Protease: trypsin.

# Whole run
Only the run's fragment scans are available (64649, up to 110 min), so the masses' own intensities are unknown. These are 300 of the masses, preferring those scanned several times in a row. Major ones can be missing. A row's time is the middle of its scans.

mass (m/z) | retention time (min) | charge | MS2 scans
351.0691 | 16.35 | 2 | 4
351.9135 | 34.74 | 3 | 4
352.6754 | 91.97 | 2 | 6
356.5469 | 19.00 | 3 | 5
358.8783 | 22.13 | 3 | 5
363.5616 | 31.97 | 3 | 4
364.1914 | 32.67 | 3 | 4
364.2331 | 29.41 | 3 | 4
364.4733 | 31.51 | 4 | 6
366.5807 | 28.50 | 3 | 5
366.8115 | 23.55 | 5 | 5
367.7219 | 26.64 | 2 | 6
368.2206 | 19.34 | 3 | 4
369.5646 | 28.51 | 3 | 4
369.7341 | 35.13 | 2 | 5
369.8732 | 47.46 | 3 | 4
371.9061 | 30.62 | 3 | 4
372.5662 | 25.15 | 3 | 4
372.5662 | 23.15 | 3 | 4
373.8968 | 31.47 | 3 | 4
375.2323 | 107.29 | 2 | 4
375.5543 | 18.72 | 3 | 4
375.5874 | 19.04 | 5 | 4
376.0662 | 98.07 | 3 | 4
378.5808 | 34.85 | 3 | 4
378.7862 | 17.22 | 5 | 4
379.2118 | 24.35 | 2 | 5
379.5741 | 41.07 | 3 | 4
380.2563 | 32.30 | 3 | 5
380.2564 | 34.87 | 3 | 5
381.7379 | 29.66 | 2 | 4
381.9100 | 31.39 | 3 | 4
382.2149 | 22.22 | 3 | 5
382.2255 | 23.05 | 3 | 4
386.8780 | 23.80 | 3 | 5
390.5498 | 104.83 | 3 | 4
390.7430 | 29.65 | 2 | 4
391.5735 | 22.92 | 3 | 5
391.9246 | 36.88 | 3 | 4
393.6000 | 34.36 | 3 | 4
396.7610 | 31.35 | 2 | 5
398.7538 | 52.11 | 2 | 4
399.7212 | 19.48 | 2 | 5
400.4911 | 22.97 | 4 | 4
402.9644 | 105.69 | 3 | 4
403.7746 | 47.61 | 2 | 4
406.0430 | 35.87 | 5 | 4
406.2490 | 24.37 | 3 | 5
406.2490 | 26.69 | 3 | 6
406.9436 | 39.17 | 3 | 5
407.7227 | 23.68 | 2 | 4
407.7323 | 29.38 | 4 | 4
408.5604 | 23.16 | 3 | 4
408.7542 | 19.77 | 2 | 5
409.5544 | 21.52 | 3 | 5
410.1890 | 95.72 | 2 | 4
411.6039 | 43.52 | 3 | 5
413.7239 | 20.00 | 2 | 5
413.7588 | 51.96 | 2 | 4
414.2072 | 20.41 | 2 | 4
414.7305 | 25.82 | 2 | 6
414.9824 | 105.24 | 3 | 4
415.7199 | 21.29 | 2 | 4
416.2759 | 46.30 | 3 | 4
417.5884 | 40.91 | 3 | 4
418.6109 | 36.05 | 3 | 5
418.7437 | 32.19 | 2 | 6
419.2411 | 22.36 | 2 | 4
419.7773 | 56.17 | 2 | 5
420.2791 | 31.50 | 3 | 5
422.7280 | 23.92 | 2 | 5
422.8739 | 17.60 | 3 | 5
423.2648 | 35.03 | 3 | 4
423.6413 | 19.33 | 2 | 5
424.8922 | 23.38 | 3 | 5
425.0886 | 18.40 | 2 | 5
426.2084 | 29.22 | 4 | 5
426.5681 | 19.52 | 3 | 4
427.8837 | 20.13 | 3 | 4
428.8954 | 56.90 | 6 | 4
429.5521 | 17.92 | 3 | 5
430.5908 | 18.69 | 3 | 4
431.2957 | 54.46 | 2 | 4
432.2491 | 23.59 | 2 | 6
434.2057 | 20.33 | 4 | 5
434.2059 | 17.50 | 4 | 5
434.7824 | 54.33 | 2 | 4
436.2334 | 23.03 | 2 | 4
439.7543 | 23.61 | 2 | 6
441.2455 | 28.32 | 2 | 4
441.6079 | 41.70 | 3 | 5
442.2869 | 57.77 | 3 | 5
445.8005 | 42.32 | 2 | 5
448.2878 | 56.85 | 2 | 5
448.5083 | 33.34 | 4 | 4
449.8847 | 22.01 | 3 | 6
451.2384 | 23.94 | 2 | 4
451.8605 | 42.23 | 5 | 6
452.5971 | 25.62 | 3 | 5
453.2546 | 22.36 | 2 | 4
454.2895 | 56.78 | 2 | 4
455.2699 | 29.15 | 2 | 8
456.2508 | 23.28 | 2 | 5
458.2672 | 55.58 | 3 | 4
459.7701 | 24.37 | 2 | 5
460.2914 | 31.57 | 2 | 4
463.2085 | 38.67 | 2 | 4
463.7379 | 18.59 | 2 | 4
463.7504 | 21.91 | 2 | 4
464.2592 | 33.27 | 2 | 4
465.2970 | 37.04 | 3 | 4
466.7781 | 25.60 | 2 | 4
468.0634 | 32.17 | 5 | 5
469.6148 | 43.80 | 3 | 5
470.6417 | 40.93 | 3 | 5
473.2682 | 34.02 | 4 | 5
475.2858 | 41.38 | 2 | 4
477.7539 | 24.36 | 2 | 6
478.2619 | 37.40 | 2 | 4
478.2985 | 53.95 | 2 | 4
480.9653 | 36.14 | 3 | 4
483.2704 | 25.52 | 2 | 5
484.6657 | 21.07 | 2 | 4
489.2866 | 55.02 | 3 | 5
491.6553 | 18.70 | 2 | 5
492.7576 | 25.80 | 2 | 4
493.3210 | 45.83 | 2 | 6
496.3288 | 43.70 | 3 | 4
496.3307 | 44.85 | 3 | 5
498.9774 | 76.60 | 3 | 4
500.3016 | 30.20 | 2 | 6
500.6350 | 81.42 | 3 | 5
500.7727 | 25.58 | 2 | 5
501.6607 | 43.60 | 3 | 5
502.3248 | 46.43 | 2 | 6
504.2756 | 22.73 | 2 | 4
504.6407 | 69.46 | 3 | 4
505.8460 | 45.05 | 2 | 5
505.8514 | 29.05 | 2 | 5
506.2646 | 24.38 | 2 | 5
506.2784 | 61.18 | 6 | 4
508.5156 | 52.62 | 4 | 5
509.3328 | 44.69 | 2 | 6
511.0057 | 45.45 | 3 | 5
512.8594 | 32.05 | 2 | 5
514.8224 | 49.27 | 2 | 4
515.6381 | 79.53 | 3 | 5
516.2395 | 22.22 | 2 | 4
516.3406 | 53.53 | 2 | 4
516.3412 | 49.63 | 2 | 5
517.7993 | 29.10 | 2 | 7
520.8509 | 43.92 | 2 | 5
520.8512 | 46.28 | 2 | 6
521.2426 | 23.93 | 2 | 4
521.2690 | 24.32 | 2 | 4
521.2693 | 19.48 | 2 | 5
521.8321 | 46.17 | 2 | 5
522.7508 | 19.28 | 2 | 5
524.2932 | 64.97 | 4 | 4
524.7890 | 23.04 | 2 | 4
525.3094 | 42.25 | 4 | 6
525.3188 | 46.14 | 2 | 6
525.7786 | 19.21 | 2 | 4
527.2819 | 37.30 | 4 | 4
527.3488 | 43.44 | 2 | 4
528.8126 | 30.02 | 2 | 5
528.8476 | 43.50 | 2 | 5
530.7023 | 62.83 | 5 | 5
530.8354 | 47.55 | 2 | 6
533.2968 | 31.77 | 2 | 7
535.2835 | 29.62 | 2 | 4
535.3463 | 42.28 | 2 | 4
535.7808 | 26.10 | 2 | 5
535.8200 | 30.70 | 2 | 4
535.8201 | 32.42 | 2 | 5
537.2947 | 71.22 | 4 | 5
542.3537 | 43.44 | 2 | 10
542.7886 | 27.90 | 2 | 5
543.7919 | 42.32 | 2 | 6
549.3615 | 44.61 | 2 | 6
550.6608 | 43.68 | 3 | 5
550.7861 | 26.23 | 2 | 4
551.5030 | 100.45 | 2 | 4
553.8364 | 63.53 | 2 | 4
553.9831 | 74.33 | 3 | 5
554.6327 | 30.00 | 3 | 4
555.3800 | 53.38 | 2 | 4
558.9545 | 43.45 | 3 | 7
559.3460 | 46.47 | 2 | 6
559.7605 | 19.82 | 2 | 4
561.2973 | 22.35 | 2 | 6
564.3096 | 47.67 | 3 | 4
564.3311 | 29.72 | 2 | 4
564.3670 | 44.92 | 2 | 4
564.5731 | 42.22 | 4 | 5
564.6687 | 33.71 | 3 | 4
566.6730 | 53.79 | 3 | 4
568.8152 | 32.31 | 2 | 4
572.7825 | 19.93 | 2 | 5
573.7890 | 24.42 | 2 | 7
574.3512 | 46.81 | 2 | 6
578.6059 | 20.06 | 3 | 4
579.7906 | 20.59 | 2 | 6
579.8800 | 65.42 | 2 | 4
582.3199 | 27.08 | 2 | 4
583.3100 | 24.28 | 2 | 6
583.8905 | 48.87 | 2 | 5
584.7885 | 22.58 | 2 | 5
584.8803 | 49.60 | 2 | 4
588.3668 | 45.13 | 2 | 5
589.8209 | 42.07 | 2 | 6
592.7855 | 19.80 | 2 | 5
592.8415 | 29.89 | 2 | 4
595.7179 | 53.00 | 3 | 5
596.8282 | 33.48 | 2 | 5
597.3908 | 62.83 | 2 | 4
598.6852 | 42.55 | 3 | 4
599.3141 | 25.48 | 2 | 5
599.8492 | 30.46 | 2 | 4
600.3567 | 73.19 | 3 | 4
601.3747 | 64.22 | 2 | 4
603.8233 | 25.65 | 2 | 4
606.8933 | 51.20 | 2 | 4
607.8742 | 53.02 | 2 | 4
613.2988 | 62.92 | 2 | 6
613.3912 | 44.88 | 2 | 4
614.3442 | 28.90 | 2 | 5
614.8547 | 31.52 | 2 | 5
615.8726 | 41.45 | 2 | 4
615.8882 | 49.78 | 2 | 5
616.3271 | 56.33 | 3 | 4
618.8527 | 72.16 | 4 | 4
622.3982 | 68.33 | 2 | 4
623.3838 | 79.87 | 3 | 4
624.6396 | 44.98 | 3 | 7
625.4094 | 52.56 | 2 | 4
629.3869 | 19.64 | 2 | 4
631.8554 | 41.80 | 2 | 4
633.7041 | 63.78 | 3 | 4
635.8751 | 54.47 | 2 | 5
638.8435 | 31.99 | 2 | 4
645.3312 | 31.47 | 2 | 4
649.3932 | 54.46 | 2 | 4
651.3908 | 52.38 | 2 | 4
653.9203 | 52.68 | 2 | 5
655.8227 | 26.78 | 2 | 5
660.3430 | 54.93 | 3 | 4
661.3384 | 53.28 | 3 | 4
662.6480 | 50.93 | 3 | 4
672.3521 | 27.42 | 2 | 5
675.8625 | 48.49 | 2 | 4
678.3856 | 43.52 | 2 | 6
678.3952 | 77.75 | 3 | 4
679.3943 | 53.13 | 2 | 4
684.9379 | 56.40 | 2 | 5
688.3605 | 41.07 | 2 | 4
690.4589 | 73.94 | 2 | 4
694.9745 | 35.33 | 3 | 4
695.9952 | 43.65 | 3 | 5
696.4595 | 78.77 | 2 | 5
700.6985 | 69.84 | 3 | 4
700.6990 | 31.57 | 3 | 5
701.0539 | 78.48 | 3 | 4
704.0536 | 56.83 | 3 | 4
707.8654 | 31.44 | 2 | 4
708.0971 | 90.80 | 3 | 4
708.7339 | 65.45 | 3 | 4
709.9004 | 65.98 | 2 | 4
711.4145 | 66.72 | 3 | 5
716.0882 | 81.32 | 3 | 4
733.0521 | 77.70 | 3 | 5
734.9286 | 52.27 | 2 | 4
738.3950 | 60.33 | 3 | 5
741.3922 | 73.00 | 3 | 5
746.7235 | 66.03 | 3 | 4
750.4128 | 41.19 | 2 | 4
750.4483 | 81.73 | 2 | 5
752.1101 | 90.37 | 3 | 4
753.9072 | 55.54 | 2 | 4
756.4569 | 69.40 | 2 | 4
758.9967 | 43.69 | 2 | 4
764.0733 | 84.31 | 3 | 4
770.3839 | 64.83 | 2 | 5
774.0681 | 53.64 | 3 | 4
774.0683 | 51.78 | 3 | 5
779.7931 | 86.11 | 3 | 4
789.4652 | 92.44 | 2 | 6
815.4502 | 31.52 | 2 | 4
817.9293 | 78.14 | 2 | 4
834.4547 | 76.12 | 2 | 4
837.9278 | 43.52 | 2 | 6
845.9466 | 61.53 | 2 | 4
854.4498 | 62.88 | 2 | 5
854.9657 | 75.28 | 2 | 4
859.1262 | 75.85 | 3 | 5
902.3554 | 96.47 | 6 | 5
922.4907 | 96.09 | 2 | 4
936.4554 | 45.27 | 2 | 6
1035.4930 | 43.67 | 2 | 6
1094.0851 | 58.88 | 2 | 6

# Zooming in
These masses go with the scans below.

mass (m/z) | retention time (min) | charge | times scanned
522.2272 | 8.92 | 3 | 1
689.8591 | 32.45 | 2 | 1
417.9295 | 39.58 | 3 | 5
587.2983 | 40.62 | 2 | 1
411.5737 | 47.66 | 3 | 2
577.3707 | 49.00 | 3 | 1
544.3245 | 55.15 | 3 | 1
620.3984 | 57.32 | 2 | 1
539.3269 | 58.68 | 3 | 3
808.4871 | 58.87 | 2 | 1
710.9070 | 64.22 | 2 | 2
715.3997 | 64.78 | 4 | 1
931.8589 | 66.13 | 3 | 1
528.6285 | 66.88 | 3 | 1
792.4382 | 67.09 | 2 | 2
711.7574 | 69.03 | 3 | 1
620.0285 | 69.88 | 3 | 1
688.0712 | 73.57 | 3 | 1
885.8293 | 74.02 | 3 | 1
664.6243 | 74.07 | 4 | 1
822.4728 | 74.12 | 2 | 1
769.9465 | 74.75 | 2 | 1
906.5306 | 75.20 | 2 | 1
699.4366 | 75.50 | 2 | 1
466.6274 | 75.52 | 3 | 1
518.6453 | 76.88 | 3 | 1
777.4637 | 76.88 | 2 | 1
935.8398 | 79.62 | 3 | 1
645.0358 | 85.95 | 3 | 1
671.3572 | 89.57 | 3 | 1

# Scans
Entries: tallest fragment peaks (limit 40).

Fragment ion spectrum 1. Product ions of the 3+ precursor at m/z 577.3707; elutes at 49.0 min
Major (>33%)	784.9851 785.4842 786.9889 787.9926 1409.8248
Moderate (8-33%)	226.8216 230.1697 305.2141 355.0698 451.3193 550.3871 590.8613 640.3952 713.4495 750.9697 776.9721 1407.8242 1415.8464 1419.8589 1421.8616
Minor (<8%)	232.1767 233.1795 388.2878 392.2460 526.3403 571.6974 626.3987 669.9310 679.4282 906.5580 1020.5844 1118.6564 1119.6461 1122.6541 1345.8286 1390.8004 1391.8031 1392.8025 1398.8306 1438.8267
Assignment: (+304.21)-SK(+304.21)LNEVK(+304.21) 0.90
Marked peaks:
- cleaved tag, 305.2141
- b(1), 392.2460
- y(1), 451.3193
- b(4)^2, 526.3403
- y(2), 550.3871
- precursor-NH3^3, 571.6974
- b(5)^2, 590.8613
- b(6)^2, 640.3952
- y(6)^2, 669.9310
- y(3), 679.4282
- y(5), 906.5580

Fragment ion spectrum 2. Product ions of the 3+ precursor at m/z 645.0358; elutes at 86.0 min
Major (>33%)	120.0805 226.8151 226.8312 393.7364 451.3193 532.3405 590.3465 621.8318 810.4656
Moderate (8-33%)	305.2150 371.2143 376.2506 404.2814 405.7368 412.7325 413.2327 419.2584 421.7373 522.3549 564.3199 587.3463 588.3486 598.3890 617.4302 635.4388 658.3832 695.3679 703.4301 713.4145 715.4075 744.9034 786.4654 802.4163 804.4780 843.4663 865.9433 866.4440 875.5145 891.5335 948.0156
Assignment: (+304.21)-VAN(+0.98)LTAFTPDFK(+304.21) 0.98
Marked peaks:
- Imm-F, 120.0805
- cleaved tag, 305.2150
- b(1), 404.2814
- y(4)^2, 405.7368
- y(1), 451.3193
- b(3), 590.3465
- y(2), 598.3890
- b(4), 703.4301
- y(3), 713.4145
- b(5)-H2O, 786.4654
- b(5), 804.4780
- y(4), 810.4656
- b(6), 875.5145

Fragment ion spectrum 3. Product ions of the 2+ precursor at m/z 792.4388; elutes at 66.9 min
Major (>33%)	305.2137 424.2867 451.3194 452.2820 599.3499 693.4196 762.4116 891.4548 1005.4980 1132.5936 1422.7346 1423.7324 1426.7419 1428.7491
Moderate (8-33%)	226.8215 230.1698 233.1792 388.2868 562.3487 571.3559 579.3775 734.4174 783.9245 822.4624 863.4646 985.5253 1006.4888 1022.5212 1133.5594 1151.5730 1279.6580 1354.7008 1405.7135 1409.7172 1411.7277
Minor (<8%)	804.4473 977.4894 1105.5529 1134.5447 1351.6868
Assignment: (+304.21)-FFYENQK(+304.21) 0.99
Marked peaks:
- cleaved tag, 305.2137
- a(1), 424.2867
- y(1), 451.3194
- b(1), 452.2820
- y(2)-NH3, 562.3487
- a(2), 571.3559
- y(2), 579.3775
- b(2), 599.3499
- y(3), 693.4196
- a(3), 734.4174
- b(3), 762.4116
- precursor-NH3^2, 783.9245
- y(4)-H2O, 804.4473
- y(4), 822.4624
- a(4), 863.4646
- b(4), 891.4548
- y(5), 985.5253
- b(5), 1005.4980
- y(6), 1132.5936
- b(6), 1133.5594

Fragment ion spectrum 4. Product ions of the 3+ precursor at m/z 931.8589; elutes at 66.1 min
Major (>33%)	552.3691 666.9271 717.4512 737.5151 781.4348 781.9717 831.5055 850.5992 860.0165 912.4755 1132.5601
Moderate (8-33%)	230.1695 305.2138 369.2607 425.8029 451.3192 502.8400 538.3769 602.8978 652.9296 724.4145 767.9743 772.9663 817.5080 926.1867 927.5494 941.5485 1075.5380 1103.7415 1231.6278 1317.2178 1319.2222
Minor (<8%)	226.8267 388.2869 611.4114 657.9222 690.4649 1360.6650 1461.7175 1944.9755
Assignment: (+304.21)-K(+304.21)LPGVTQTEVGYMGGDTK(+304.21) 0.99
Marked peaks:
- cleaved tag, 305.2138
- b(1)^2, 369.2607
- b(2)^2, 425.8029
- y(1), 451.3192
- b(4)^2, 502.8400
- y(2), 552.3691
- b(6)^2, 602.8978
- b(7)-H2O^2, 657.9222
- b(7)^2, 666.9271
- b(8)^2, 717.4512
- y(4), 724.4145
- b(1), 737.5151
- b(9)-H2O^2, 772.9663
- y(5), 781.4348
- b(9)^2, 781.9717
- b(10)^2, 831.5055
- b(2), 850.5992
- b(11)^2, 860.0165
- y(6), 912.4755
- precursor-NH3^3, 926.1867
- b(12)^2, 941.5485
- y(7), 1075.5380
- b(5), 1103.7415
- y(8), 1132.5601
- y(9), 1231.6278
- y(10), 1360.6650
- y(11), 1461.7175

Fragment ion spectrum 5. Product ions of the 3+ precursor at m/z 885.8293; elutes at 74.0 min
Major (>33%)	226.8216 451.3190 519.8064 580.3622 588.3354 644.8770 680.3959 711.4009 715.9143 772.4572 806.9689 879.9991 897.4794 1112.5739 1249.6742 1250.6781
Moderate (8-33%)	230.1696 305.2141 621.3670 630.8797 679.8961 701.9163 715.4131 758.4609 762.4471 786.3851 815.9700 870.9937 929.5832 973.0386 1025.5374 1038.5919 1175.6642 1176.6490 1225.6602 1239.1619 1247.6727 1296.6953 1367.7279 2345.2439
Assignment: (+304.21)-GEK(+304.21)DHLAALSQWMEK(+304.21) 0.99
Marked peaks:
- cleaved tag, 305.2141
- y(1), 451.3190
- b(4)^2, 519.8064
- y(2), 580.3622
- b(5)^2, 588.3354
- b(6)^2, 644.8770
- b(7)^2, 680.3959
- y(3), 711.4009
- b(8)^2, 715.9143
- b(9)^2, 772.4572
- b(10)-H2O^2, 806.9689
- b(10)^2, 815.9700
- b(11)-H2O^2, 870.9937
- b(11)^2, 879.9991
- y(4), 897.4794
- b(12)^2, 973.0386
- y(5), 1025.5374
- y(6), 1112.5739
- b(5), 1175.6642
- y(7), 1225.6602
- y(8), 1296.6953
- y(9), 1367.7279

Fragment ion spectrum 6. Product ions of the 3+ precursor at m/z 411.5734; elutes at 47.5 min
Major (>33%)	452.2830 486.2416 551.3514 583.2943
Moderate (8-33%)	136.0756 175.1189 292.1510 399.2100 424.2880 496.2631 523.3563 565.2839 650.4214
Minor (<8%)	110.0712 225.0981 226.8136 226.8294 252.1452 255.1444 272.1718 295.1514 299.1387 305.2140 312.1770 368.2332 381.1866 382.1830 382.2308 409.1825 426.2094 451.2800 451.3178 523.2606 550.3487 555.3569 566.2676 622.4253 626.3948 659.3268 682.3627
Assignment: (+304.21)-FVVPSSHR 0.99
Marked peaks:
- Imm-H, 110.0712
- y(1), 175.1189
- int. SH, 225.0981
- y(5)^2, 292.1510
- y(2)-NH3, 295.1514
- cleaved tag, 305.2140
- y(2), 312.1770
- y(3)-NH3, 382.1830
- y(3), 399.2100
- int. PSSH, 409.1825
- a(1), 424.2880
- b(1), 452.2830
- y(4), 486.2416
- a(2), 523.3563
- b(2), 551.3514
- y(5)-H2O, 565.2839
- y(5)-NH3, 566.2676
- y(5), 583.2943
- a(3), 622.4253
- b(3), 650.4214
- y(6), 682.3627

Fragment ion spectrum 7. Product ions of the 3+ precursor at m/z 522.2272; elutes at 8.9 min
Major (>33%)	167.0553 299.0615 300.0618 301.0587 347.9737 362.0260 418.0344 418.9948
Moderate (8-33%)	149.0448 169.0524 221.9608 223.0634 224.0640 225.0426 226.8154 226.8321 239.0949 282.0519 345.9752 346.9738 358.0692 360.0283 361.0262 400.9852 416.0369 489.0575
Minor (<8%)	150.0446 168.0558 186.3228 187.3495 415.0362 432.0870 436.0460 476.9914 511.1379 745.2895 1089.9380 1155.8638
Assignment: not identified

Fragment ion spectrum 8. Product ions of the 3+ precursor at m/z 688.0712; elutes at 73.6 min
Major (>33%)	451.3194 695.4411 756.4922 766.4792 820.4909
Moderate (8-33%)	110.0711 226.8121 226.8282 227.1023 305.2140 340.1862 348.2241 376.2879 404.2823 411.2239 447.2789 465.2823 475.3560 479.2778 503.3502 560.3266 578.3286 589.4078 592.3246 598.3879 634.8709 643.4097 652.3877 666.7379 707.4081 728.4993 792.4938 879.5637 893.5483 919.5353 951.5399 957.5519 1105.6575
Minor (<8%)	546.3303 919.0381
Assignment: (+304.21)-VVM(+15.99)GLHPEIAPFK(+304.21) 0.99
Marked peaks:
- Imm-H, 110.0711
- int. PE, 227.1023
- cleaved tag, 305.2140
- int. PEI, 340.1862
- y(3)^2, 348.2241
- a(1), 376.2879
- b(1), 404.2823
- int. PEIA, 411.2239
- y(1), 451.3194
- a(2), 475.3560
- b(6)^2, 479.2778
- b(2), 503.3502
- b(8)^2, 592.3246
- y(2), 598.3879
- b(4)-CH4SO, 643.4097
- precursor-CH4SO^3, 666.7379
- y(3), 695.4411
- b(4), 707.4081
- b(5)-CH4SO, 756.4922
- y(4), 766.4792
- a(5), 792.4938
- b(5), 820.4909
- y(5), 879.5637
- b(6)-CH4SO, 893.5483
- b(6), 957.5519
- y(7), 1105.6575

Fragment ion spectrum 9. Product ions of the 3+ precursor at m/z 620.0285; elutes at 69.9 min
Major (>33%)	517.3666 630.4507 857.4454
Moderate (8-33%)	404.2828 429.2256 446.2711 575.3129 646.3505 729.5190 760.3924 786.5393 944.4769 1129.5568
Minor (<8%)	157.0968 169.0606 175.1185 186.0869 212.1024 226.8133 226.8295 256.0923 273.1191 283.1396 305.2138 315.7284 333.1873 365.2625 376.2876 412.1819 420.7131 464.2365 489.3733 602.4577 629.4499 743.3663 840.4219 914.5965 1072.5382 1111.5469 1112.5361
Assignment: (+304.21)-VLLVGQSPNAELSAR 0.99
Marked peaks:
- int. VG, 157.0968
- y(1), 175.1185
- int. GQ, 186.0869
- int. PN, 212.1024
- int. GQS, 273.1191
- int. PNA, 283.1396
- cleaved tag, 305.2138
- y(3), 333.1873
- a(1), 376.2876
- b(1), 404.2828
- int. PNAE, 412.1819
- y(8)-NH3^2, 420.7131
- y(8)^2, 429.2256
- y(4), 446.2711
- a(2), 489.3733
- b(2), 517.3666
- y(5), 575.3129
- a(3), 602.4577
- b(3), 630.4507
- y(6), 646.3505
- b(4), 729.5190
- y(7)-NH3, 743.3663
- y(7), 760.3924
- b(5), 786.5393
- y(8)-NH3, 840.4219
- y(8), 857.4454
- b(6), 914.5965
- y(9), 944.4769
- y(10), 1072.5382
- y(11)-H2O, 1111.5469
- y(11)-NH3, 1112.5361
- y(11), 1129.5568

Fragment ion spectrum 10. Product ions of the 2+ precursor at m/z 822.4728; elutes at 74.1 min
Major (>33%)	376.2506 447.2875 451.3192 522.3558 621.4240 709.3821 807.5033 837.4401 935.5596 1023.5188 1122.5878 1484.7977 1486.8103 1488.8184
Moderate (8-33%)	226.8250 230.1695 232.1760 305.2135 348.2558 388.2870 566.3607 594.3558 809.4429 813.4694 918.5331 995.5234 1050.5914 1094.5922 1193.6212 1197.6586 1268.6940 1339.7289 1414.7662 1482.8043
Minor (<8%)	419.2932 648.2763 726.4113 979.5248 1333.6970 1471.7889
Assignment: (+304.21)-AAFDQWVAK(+304.21) 0.99
Marked peaks:
- cleaved tag, 305.2135
- a(1), 348.2558
- b(1), 376.2506
- a(2), 419.2932
- b(2), 447.2875
- y(1), 451.3192
- y(2), 522.3558
- a(3), 566.3607
- b(3), 594.3558
- y(3), 621.4240
- b(4), 709.3821
- y(4), 807.5033
- a(5), 809.4429
- precursor-H2O^2, 813.4694
- b(5), 837.4401
- y(5)-NH3, 918.5331
- y(5), 935.5596
- a(6), 995.5234
- b(6), 1023.5188
- y(6), 1050.5914
- a(7), 1094.5922
- b(7), 1122.5878
- b(8), 1193.6212
- y(7), 1197.6586
- y(8), 1268.6940

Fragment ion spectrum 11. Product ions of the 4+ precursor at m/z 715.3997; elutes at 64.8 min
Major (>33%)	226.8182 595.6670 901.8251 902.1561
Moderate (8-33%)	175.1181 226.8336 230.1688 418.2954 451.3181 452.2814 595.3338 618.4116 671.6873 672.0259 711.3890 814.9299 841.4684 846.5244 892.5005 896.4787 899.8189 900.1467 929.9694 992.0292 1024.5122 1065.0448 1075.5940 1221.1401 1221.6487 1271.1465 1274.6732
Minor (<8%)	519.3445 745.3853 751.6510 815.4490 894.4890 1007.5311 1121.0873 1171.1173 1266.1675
Assignment: (+304.21)-ITVLDNDGNRK(+304.21)PISNGAFYR 0.90
Marked peaks:
- y(1), 175.1181
- b(1), 418.2954
- b(2), 519.3445
- y(13)^3, 595.3338
- y(13)^3 iso1, 595.6670
- b(3), 618.4116
- y(15)^3, 671.6873
- y(15)^3 iso1, 672.0259
- b(5), 846.5244
- y(13)^2, 892.5005
- y(9), 1024.5122
- b(7), 1075.5940
- y(17)^2, 1121.0873
- y(19)^2, 1221.1401
- y(19)^2 iso1, 1221.6487

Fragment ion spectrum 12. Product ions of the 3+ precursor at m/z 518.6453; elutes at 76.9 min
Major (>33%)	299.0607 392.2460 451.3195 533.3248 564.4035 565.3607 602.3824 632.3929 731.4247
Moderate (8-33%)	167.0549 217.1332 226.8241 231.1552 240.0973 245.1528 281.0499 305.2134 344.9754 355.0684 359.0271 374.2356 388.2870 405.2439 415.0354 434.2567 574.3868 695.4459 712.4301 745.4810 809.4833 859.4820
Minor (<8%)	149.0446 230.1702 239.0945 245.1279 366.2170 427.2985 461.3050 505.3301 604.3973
Assignment: (+304.21)-SPLEQMLK(+304.21) 0.99
Marked peaks:
- cleaved tag, 305.2134
- b(1), 392.2460
- y(1), 451.3195
- a(2), 461.3050
- y(2), 564.4035
- a(3), 574.3868
- b(3), 602.3824
- y(3), 695.4459
- b(4), 731.4247
- b(5), 859.4820
Probably mixed in: (+304.21)-EVVLPFNK(+304.21), charge 3, m/z 518.66; its peaks: b(2) 533.3248, y(2) 565.3607, b(3) 632.3929, y(3) 712.4301, b(4) 745.4810, y(4) 809.4833

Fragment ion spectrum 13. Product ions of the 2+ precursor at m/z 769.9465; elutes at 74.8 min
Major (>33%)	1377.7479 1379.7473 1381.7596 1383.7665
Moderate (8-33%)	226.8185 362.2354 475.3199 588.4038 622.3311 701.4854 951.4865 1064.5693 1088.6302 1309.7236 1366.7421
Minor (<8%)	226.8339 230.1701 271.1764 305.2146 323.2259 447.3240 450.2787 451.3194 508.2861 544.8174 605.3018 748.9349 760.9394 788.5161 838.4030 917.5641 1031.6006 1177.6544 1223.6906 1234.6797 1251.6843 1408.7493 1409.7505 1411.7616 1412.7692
Assignment: (+304.21)-GLLLSENGYLR 0.99
Marked peaks:
- y(2)-NH3, 271.1764
- cleaved tag, 305.2146
- b(1), 362.2354
- a(2), 447.3240
- b(2), 475.3199
- y(4), 508.2861
- b(3), 588.4038
- y(5)-NH3, 605.3018
- y(5), 622.3311
- b(4), 701.4854
- precursor-H2O^2, 760.9394
- b(5), 788.5161
- y(7), 838.4030
- b(6), 917.5641
- y(8), 951.4865
- b(7), 1031.6006
- y(9), 1064.5693
- b(8), 1088.6302
- y(10), 1177.6544
- a(9), 1223.6906
- b(9), 1251.6843

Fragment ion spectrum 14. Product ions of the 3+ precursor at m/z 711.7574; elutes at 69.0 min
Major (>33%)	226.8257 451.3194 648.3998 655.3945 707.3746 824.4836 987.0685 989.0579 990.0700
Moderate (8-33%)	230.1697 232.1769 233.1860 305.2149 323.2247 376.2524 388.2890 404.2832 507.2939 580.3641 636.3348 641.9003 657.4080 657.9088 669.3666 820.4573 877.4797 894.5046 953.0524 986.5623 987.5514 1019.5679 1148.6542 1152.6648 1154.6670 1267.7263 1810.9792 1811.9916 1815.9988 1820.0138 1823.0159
Assignment: (+304.21)-AMEAIGK(+304.21)PFEK(+304.21) 0.99
Marked peaks:
- cleaved tag, 305.2149
- b(1), 376.2524
- y(1), 451.3194
- b(2), 507.2939
- y(2), 580.3641
- b(3), 636.3348
- y(6)-H2O^2, 648.3998
- b(7)^2, 655.3945
- y(6)^2, 657.4080
- y(6)^2 iso1, 657.9088
- b(4), 707.3746
- b(5), 820.4573
- y(4), 824.4836
- b(6), 877.4797

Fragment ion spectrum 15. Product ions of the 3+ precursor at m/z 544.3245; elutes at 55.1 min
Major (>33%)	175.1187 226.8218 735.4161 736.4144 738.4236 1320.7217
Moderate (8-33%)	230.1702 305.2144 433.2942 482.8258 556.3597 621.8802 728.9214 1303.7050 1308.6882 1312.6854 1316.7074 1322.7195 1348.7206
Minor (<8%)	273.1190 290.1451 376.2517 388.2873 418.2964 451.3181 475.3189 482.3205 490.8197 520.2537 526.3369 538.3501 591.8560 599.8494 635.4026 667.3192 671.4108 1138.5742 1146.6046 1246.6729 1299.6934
Assignment: (+304.21)-QK(+304.21)VFMVDR 0.99
Marked peaks:
- y(1), 175.1187
- y(2)-NH3, 273.1190
- y(2), 290.1451
- cleaved tag, 305.2144
- b(2)^2, 433.2942
- b(3)^2, 482.8258
- y(4), 520.2537
- b(4)^2, 556.3597
- y(7)^2, 599.8494
- b(5)^2, 621.8802
- y(5), 667.3192
- b(6)^2, 671.4108
- b(7)^2, 728.9214

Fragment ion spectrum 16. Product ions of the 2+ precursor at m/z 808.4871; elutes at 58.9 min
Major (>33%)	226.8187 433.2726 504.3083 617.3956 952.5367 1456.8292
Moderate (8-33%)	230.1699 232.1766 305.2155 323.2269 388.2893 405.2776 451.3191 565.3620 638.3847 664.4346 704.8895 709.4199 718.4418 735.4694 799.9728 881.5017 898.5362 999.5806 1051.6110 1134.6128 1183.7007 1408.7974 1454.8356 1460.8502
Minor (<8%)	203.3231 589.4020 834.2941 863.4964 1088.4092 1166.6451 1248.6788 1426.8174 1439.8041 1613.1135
Assignment: (+304.21)-QALTYAVNK(+304.21) 0.99
Marked peaks:
- cleaved tag, 305.2155
- a(1), 405.2776
- b(1), 433.2726
- y(1), 451.3191
- b(2), 504.3083
- y(2), 565.3620
- a(3), 589.4020
- b(3), 617.3956
- y(3), 664.4346
- b(4), 718.4418
- y(4), 735.4694
- precursor-NH3^2, 799.9728
- b(5)-H2O, 863.4964
- b(5), 881.5017
- y(5), 898.5362
- b(6), 952.5367
- y(6), 999.5806
- b(7), 1051.6110
- y(8), 1183.7007

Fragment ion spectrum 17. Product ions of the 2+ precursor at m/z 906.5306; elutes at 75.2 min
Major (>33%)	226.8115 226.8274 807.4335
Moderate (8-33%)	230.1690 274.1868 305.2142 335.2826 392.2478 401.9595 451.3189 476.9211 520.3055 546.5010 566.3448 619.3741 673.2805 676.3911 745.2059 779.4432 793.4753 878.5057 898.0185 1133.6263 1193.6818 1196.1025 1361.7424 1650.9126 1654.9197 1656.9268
Assignment: (+304.21)-SQVGMVLNLDK(+304.21) 0.99
Marked peaks:
- cleaved tag, 305.2142
- b(1), 392.2478
- y(1), 451.3189
- b(2), 520.3055
- y(2), 566.3448
- b(3), 619.3741
- b(4), 676.3911
- a(5), 779.4432
- y(4), 793.4753
- b(5), 807.4335
- precursor-NH3^2, 898.0185
- b(8), 1133.6263
- y(8), 1193.6818
- b(10), 1361.7424

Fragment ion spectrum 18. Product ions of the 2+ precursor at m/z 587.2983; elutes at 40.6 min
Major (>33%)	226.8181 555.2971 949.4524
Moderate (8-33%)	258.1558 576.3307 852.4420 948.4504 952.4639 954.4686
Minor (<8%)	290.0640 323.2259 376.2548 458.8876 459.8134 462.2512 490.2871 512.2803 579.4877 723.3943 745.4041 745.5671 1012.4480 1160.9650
Assignment: (+304.21)-AAEFEM(+15.99)R 0.90
Marked peaks:
- y(2)-CH4SO, 258.1558
- b(1), 376.2548
- precursor-CH4SO^2, 555.2971
- b(3), 576.3307
- b(4), 723.3943
- b(5), 852.4420

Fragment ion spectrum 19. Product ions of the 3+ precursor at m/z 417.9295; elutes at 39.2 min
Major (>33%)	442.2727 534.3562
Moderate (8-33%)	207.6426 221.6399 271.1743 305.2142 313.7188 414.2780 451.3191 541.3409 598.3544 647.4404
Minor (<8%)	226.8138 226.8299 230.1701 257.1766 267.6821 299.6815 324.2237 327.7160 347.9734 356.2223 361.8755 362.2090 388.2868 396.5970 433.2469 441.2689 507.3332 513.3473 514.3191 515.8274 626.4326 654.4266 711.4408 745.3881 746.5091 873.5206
Assignment: (+304.21)-YALGVGPLR with an M+2 precursor 0.60
Marked peaks:
- y(4)^2, 221.6399
- y(5)^2, 271.1743
- y(6)^2, 299.6815
- y(7)^2, 356.2223
- y(4), 442.2727
- y(5), 541.3409
- y(6), 598.3544
- y(7), 711.4408

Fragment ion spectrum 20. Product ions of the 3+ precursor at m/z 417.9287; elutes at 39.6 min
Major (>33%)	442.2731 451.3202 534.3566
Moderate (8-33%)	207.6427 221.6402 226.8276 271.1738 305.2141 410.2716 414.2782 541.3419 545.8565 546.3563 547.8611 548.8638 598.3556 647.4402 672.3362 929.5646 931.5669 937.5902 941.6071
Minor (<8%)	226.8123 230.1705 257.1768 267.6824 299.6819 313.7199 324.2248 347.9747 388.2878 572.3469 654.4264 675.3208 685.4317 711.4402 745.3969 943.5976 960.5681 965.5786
Assignment: (+304.21)-YALGVGPLR with an M+2 precursor 0.60
Marked peaks:
- y(4)^2, 221.6402
- y(5)^2, 271.1738
- y(6)^2, 299.6819
- cleaved tag, 305.2141
- y(4), 442.2731
- y(5), 541.3419
- y(6), 598.3556
- y(7), 711.4402

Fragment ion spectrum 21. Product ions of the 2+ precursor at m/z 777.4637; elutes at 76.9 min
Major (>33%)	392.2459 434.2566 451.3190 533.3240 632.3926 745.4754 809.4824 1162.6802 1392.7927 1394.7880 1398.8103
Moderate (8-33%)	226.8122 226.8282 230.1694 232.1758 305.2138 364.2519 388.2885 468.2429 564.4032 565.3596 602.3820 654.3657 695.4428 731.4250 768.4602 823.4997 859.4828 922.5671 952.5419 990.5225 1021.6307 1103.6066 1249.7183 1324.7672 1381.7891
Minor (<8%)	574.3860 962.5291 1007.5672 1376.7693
Same neutral mass as scan 12, at another charge and at about the same time. The peaks in common include scan 12's b(1), b(3), b(4), b(5), y(1), y(2) and y(3).
Assignment: (+304.21)-SPLEQMLK(+304.21) 0.99
Marked peaks:
- cleaved tag, 305.2138
- a(1), 364.2519
- b(1), 392.2459
- y(1), 451.3190
- int. PLEQ, 468.2429
- y(2), 564.4032
- a(3), 574.3860
- b(3), 602.3820
- y(3), 695.4428
- b(4), 731.4250
- precursor-H2O^2, 768.4602
- y(4), 823.4997
- b(5), 859.4828
- y(5), 952.5419
- a(6), 962.5291
- b(6), 990.5225
- b(7), 1103.6066
- y(7), 1162.6802
Probably mixed in: (+304.21)-EVVLPFNK(+304.21), charge 2, m/z 777.48; its peaks: b(2) 533.3240, y(2) 565.3596, b(3) 632.3926, b(4) 745.4754, y(4) 809.4824, y(5) 922.5671, y(6) 1021.6307

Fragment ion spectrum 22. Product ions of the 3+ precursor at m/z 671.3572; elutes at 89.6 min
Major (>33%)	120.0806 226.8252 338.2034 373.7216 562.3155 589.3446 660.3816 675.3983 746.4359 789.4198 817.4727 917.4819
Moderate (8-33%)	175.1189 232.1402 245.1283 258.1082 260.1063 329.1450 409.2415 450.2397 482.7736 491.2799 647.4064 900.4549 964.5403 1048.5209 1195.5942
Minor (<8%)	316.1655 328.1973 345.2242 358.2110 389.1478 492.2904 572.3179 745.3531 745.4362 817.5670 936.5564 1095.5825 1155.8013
Assignment: (+304.21)-GEAIAAFMQEAPFIGR 0.99
Marked peaks:
- Imm-F, 120.0806
- y(1), 175.1189
- y(2), 232.1402
- int. PF, 245.1283
- int. QE, 258.1082
- int. MQ, 260.1063
- int. APF, 316.1655
- y(3)-NH3, 328.1973
- int. QEA, 329.1450
- y(3), 345.2242
- int. PFI, 358.2110
- int. MQE, 389.1478
- y(8)-H2O^2, 450.2397
- b(2), 491.2799
- y(4), 492.2904
- b(3), 562.3155
- y(5)-NH3, 572.3179
- y(5), 589.3446
- a(4), 647.4064
- y(6), 660.3816
- b(4), 675.3983
- b(5), 746.4359
- y(7), 789.4198
- b(6), 817.4727
- y(8)-NH3, 900.4549
- y(8), 917.4819
- b(7), 964.5403
- y(9), 1048.5209
- b(8), 1095.5825
- y(10), 1195.5942

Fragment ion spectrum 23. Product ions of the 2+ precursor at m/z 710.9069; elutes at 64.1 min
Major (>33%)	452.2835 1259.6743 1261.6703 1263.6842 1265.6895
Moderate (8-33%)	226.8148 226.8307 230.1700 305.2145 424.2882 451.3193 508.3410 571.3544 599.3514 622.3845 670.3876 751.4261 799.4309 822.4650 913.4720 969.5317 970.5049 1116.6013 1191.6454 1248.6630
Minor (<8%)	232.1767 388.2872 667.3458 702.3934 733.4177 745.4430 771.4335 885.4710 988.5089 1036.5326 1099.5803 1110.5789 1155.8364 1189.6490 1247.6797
Assignment: (+304.21)-FFAENGK(+304.21) 0.99
Marked peaks:
- cleaved tag, 305.2145
- a(1), 424.2882
- y(1), 451.3193
- b(1), 452.2835
- y(2), 508.3410
- a(2), 571.3544
- b(2), 599.3514
- y(3), 622.3845
- b(3), 670.3876
- precursor-NH3^2, 702.3934
- y(4)-H2O, 733.4177
- y(4), 751.4261
- a(4), 771.4335
- b(4), 799.4309
- y(5), 822.4650
- b(5), 913.4720
- y(6), 969.5317

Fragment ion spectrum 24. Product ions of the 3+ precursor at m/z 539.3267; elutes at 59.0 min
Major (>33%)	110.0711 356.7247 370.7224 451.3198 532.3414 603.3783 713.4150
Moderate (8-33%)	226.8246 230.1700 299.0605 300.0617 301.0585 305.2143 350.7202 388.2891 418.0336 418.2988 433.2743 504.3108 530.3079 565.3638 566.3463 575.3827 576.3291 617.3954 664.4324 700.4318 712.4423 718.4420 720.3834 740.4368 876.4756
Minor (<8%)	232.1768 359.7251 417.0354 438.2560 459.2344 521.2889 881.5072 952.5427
Same neutral mass as scan 16, in a different charge state and at about the same time. The peaks in common include scan 16's b(2), b(3), b(4), b(5), b(6), y(1), y(2) and y(3).
Assignment: (+304.21)-QALTYAVNK(+304.21) 0.99
Marked peaks:
- cleaved tag, 305.2143
- y(4)-NH3^2, 359.7251
- b(1), 433.2743
- y(1), 451.3198
- b(2), 504.3108
- y(2), 565.3638
- b(3), 617.3954
- y(3), 664.4324
- b(4)-H2O, 700.4318
- b(4), 718.4420
- b(5), 881.5072
- b(6), 952.5427
Probably mixed in: (+304.21)-INAHYFDK(+304.21), charge 3, m/z 539.31; its peaks: b(2) 532.3414, y(2) 566.3463, b(3) 603.3783, y(3) 713.4150, b(4) 740.4368, y(4) 876.4756

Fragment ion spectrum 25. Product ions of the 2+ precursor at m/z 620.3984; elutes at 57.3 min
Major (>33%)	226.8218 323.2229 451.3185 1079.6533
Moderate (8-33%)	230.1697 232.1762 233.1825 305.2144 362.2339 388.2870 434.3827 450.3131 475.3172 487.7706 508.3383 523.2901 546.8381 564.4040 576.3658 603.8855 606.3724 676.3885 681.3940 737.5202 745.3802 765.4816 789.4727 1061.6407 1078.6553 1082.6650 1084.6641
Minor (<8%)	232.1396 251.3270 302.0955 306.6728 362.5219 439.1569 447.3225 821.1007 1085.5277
Assignment: unknown

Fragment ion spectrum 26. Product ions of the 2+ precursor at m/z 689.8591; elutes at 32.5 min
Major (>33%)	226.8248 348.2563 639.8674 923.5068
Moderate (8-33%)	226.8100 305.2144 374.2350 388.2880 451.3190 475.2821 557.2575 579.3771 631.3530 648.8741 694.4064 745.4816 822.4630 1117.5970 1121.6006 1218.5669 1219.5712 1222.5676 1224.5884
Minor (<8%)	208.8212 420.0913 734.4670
Assignment: no reliable match

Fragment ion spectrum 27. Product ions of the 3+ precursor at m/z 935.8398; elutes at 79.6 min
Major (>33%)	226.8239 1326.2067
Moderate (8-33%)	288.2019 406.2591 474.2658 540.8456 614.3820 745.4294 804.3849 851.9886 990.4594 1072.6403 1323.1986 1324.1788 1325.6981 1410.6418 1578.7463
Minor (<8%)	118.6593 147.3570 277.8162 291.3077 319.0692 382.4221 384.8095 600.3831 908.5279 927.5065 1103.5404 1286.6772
Assignment: (+304.21)-TIK(+304.21)EFPAGSYLWSQDGEIR 0.99
Marked peaks:
- y(2), 288.2019
- b(1), 406.2591
- y(4), 474.2658
- b(4)^2, 540.8456
- b(5)^2, 614.3820
- y(7), 804.3849
- b(10)^2, 851.9886
- b(11)^2, 908.5279
- y(8), 990.4594
- y(9), 1103.5404
- y(12), 1410.6418
- y(14), 1578.7463

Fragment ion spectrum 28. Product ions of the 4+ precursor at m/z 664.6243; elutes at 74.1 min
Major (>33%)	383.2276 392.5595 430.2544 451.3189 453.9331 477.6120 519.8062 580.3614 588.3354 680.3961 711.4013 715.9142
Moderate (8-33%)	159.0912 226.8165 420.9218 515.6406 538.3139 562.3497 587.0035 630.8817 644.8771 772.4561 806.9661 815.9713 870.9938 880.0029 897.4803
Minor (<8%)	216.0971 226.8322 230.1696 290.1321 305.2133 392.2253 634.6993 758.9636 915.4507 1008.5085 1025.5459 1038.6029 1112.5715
Same neutral mass as scan 5, at another charge and at about the same time. Shared peaks include that scan's b(10)^2, b(11)^2, y(1), y(2), y(3), y(4), y(5) and y(6).
Assignment: (+304.21)-GEK(+304.21)DHLAALSQWMEK(+304.21) 0.99
Marked peaks:
- Imm-W, 159.0912
- int. SQ, 216.0971
- cleaved tag, 305.2133
- b(5)^3, 392.5595
- b(6)^3, 430.2544
- y(1), 451.3189
- b(7)^3, 453.9331
- b(8)^3, 477.6120
- b(4)^2, 519.8062
- y(2)-H2O, 562.3497
- y(2), 580.3614
- b(11)^3, 587.0035
- b(5)^2, 588.3354
- b(6)^2, 644.8771
- b(7)^2, 680.3961
- y(3), 711.4013
- b(8)^2, 715.9142
- b(9)^2, 772.4561
- b(10)-H2O^2, 806.9661
- b(10)^2, 815.9713
- b(11)-H2O^2, 870.9938
- b(11)^2, 880.0029
- y(4), 897.4803
- y(5)-NH3, 1008.5085
- y(5), 1025.5459
- b(4), 1038.6029
- y(6), 1112.5715

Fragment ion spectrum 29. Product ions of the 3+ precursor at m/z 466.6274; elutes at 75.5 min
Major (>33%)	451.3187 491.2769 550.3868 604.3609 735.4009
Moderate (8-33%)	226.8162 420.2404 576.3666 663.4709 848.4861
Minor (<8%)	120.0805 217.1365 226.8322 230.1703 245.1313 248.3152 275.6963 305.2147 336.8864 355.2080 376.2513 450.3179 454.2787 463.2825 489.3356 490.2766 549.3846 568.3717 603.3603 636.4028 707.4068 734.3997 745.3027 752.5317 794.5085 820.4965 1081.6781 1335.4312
Assignment: (+304.21)-DALMLVK(+304.21) 0.99
Marked peaks:
- int. LM-CO, 217.1365
- int. LM, 245.1313
- y(2)^2, 275.6963
- cleaved tag, 305.2147
- b(1), 420.2404
- y(1), 451.3187
- a(2), 463.2825
- b(2), 491.2769
- y(2), 550.3868
- a(3), 576.3666
- b(3), 604.3609
- y(3), 663.4709
- a(4), 707.4068
- b(4), 735.4009
- y(4), 794.5085
- b(5), 848.4861

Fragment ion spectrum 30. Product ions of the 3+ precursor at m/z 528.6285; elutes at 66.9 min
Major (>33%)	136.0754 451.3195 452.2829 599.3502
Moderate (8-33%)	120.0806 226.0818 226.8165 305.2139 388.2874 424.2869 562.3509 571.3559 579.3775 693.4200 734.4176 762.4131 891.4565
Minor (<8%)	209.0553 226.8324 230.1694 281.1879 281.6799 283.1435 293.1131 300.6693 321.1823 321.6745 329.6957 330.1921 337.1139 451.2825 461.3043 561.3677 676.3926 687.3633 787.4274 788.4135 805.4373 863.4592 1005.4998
Same neutral mass as scan 3, in a different charge state and at about the same time. The peaks in common include that scan's b(1), b(2), b(3), b(4), b(5), y(1), y(2) and y(3).
Assignment: (+304.21)-FFYENQK(+304.21) 0.99
Marked peaks:
- Imm-F, 120.0806
- Imm-Y, 136.0754
- y(2)-NH3^2, 281.6799
- int. YE, 293.1131
- cleaved tag, 305.2139
- a(1), 424.2869
- y(1), 451.3195
- b(1), 452.2829
- y(2)-H2O, 561.3677
- y(2)-NH3, 562.3509
- a(2), 571.3559
- y(2), 579.3775
- b(2), 599.3502
- y(3)-NH3, 676.3926
- y(3), 693.4200
- a(3), 734.4176
- b(3), 762.4131
- y(4)-NH3, 805.4373
- a(4), 863.4592
- b(4), 891.4565
- b(5), 1005.4998

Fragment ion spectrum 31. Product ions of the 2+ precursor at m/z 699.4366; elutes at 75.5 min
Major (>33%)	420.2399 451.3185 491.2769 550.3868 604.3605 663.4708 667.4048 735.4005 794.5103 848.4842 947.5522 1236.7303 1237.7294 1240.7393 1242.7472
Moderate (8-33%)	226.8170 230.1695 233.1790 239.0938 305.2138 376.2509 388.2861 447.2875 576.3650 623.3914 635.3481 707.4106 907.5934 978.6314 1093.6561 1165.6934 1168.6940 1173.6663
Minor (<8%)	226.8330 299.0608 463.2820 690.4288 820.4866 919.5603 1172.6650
The same neutral mass as scan 29, at another charge and at about the same time. The peaks in common include that scan's b(2), b(3), b(4), b(5), y(1), y(2), y(3) and y(4).
Assignment: (+304.21)-DALMLVK(+304.21) 0.99
Marked peaks:
- cleaved tag, 305.2138
- b(1), 420.2399
- y(1), 451.3185
- a(2), 463.2820
- b(2), 491.2769
- y(2), 550.3868
- a(3), 576.3650
- b(3), 604.3605
- y(3), 663.4708
- precursor-H2O^2, 690.4288
- a(4), 707.4106
- b(4), 735.4005
- y(4), 794.5103
- a(5), 820.4866
- b(5), 848.4842
- y(5), 907.5934
- a(6), 919.5603
- b(6), 947.5522
- y(6), 978.6314

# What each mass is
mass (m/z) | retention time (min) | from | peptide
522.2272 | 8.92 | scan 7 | not assigned
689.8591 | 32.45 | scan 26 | not assigned
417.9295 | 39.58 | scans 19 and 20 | (+304.21)-YALGVGPLR with an M+2 precursor (uncertain)
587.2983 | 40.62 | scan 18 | (+304.21)-AAEFEM(+15.99)R
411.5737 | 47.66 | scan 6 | (+304.21)-FVVPSSHR
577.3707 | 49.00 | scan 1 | (+304.21)-SK(+304.21)LNEVK(+304.21)
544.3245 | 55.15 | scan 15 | (+304.21)-QK(+304.21)VFMVDR
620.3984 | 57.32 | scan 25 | not assigned
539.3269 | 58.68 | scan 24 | (+304.21)-QALTYAVNK(+304.21)
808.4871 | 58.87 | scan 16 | (+304.21)-QALTYAVNK(+304.21)
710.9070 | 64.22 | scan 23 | (+304.21)-FFAENGK(+304.21)
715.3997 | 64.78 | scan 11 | (+304.21)-ITVLDNDGNRK(+304.21)PISNGAFYR
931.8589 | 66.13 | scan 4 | (+304.21)-K(+304.21)LPGVTQTEVGYMGGDTK(+304.21)
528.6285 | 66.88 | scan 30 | (+304.21)-FFYENQK(+304.21)
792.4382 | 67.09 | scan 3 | (+304.21)-FFYENQK(+304.21)
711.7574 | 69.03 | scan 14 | (+304.21)-AMEAIGK(+304.21)PFEK(+304.21)
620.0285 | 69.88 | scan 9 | (+304.21)-VLLVGQSPNAELSAR
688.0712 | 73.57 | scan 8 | (+304.21)-VVM(+15.99)GLHPEIAPFK(+304.21)
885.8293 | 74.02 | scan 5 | (+304.21)-GEK(+304.21)DHLAALSQWMEK(+304.21)
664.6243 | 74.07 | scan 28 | (+304.21)-GEK(+304.21)DHLAALSQWMEK(+304.21)
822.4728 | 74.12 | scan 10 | (+304.21)-AAFDQWVAK(+304.21)
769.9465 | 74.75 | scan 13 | (+304.21)-GLLLSENGYLR
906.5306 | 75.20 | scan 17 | (+304.21)-SQVGMVLNLDK(+304.21)
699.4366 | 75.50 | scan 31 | (+304.21)-DALMLVK(+304.21)
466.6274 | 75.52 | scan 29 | (+304.21)-DALMLVK(+304.21)
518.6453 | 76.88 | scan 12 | (+304.21)-SPLEQMLK(+304.21)
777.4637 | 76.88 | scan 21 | (+304.21)-SPLEQMLK(+304.21)
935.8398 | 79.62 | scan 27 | (+304.21)-TIK(+304.21)EFPAGSYLWSQDGEIR
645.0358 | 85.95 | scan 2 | (+304.21)-VAN(+0.98)LTAFTPDFK(+304.21)
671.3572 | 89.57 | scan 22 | (+304.21)-GEAIAAFMQEAPFIGR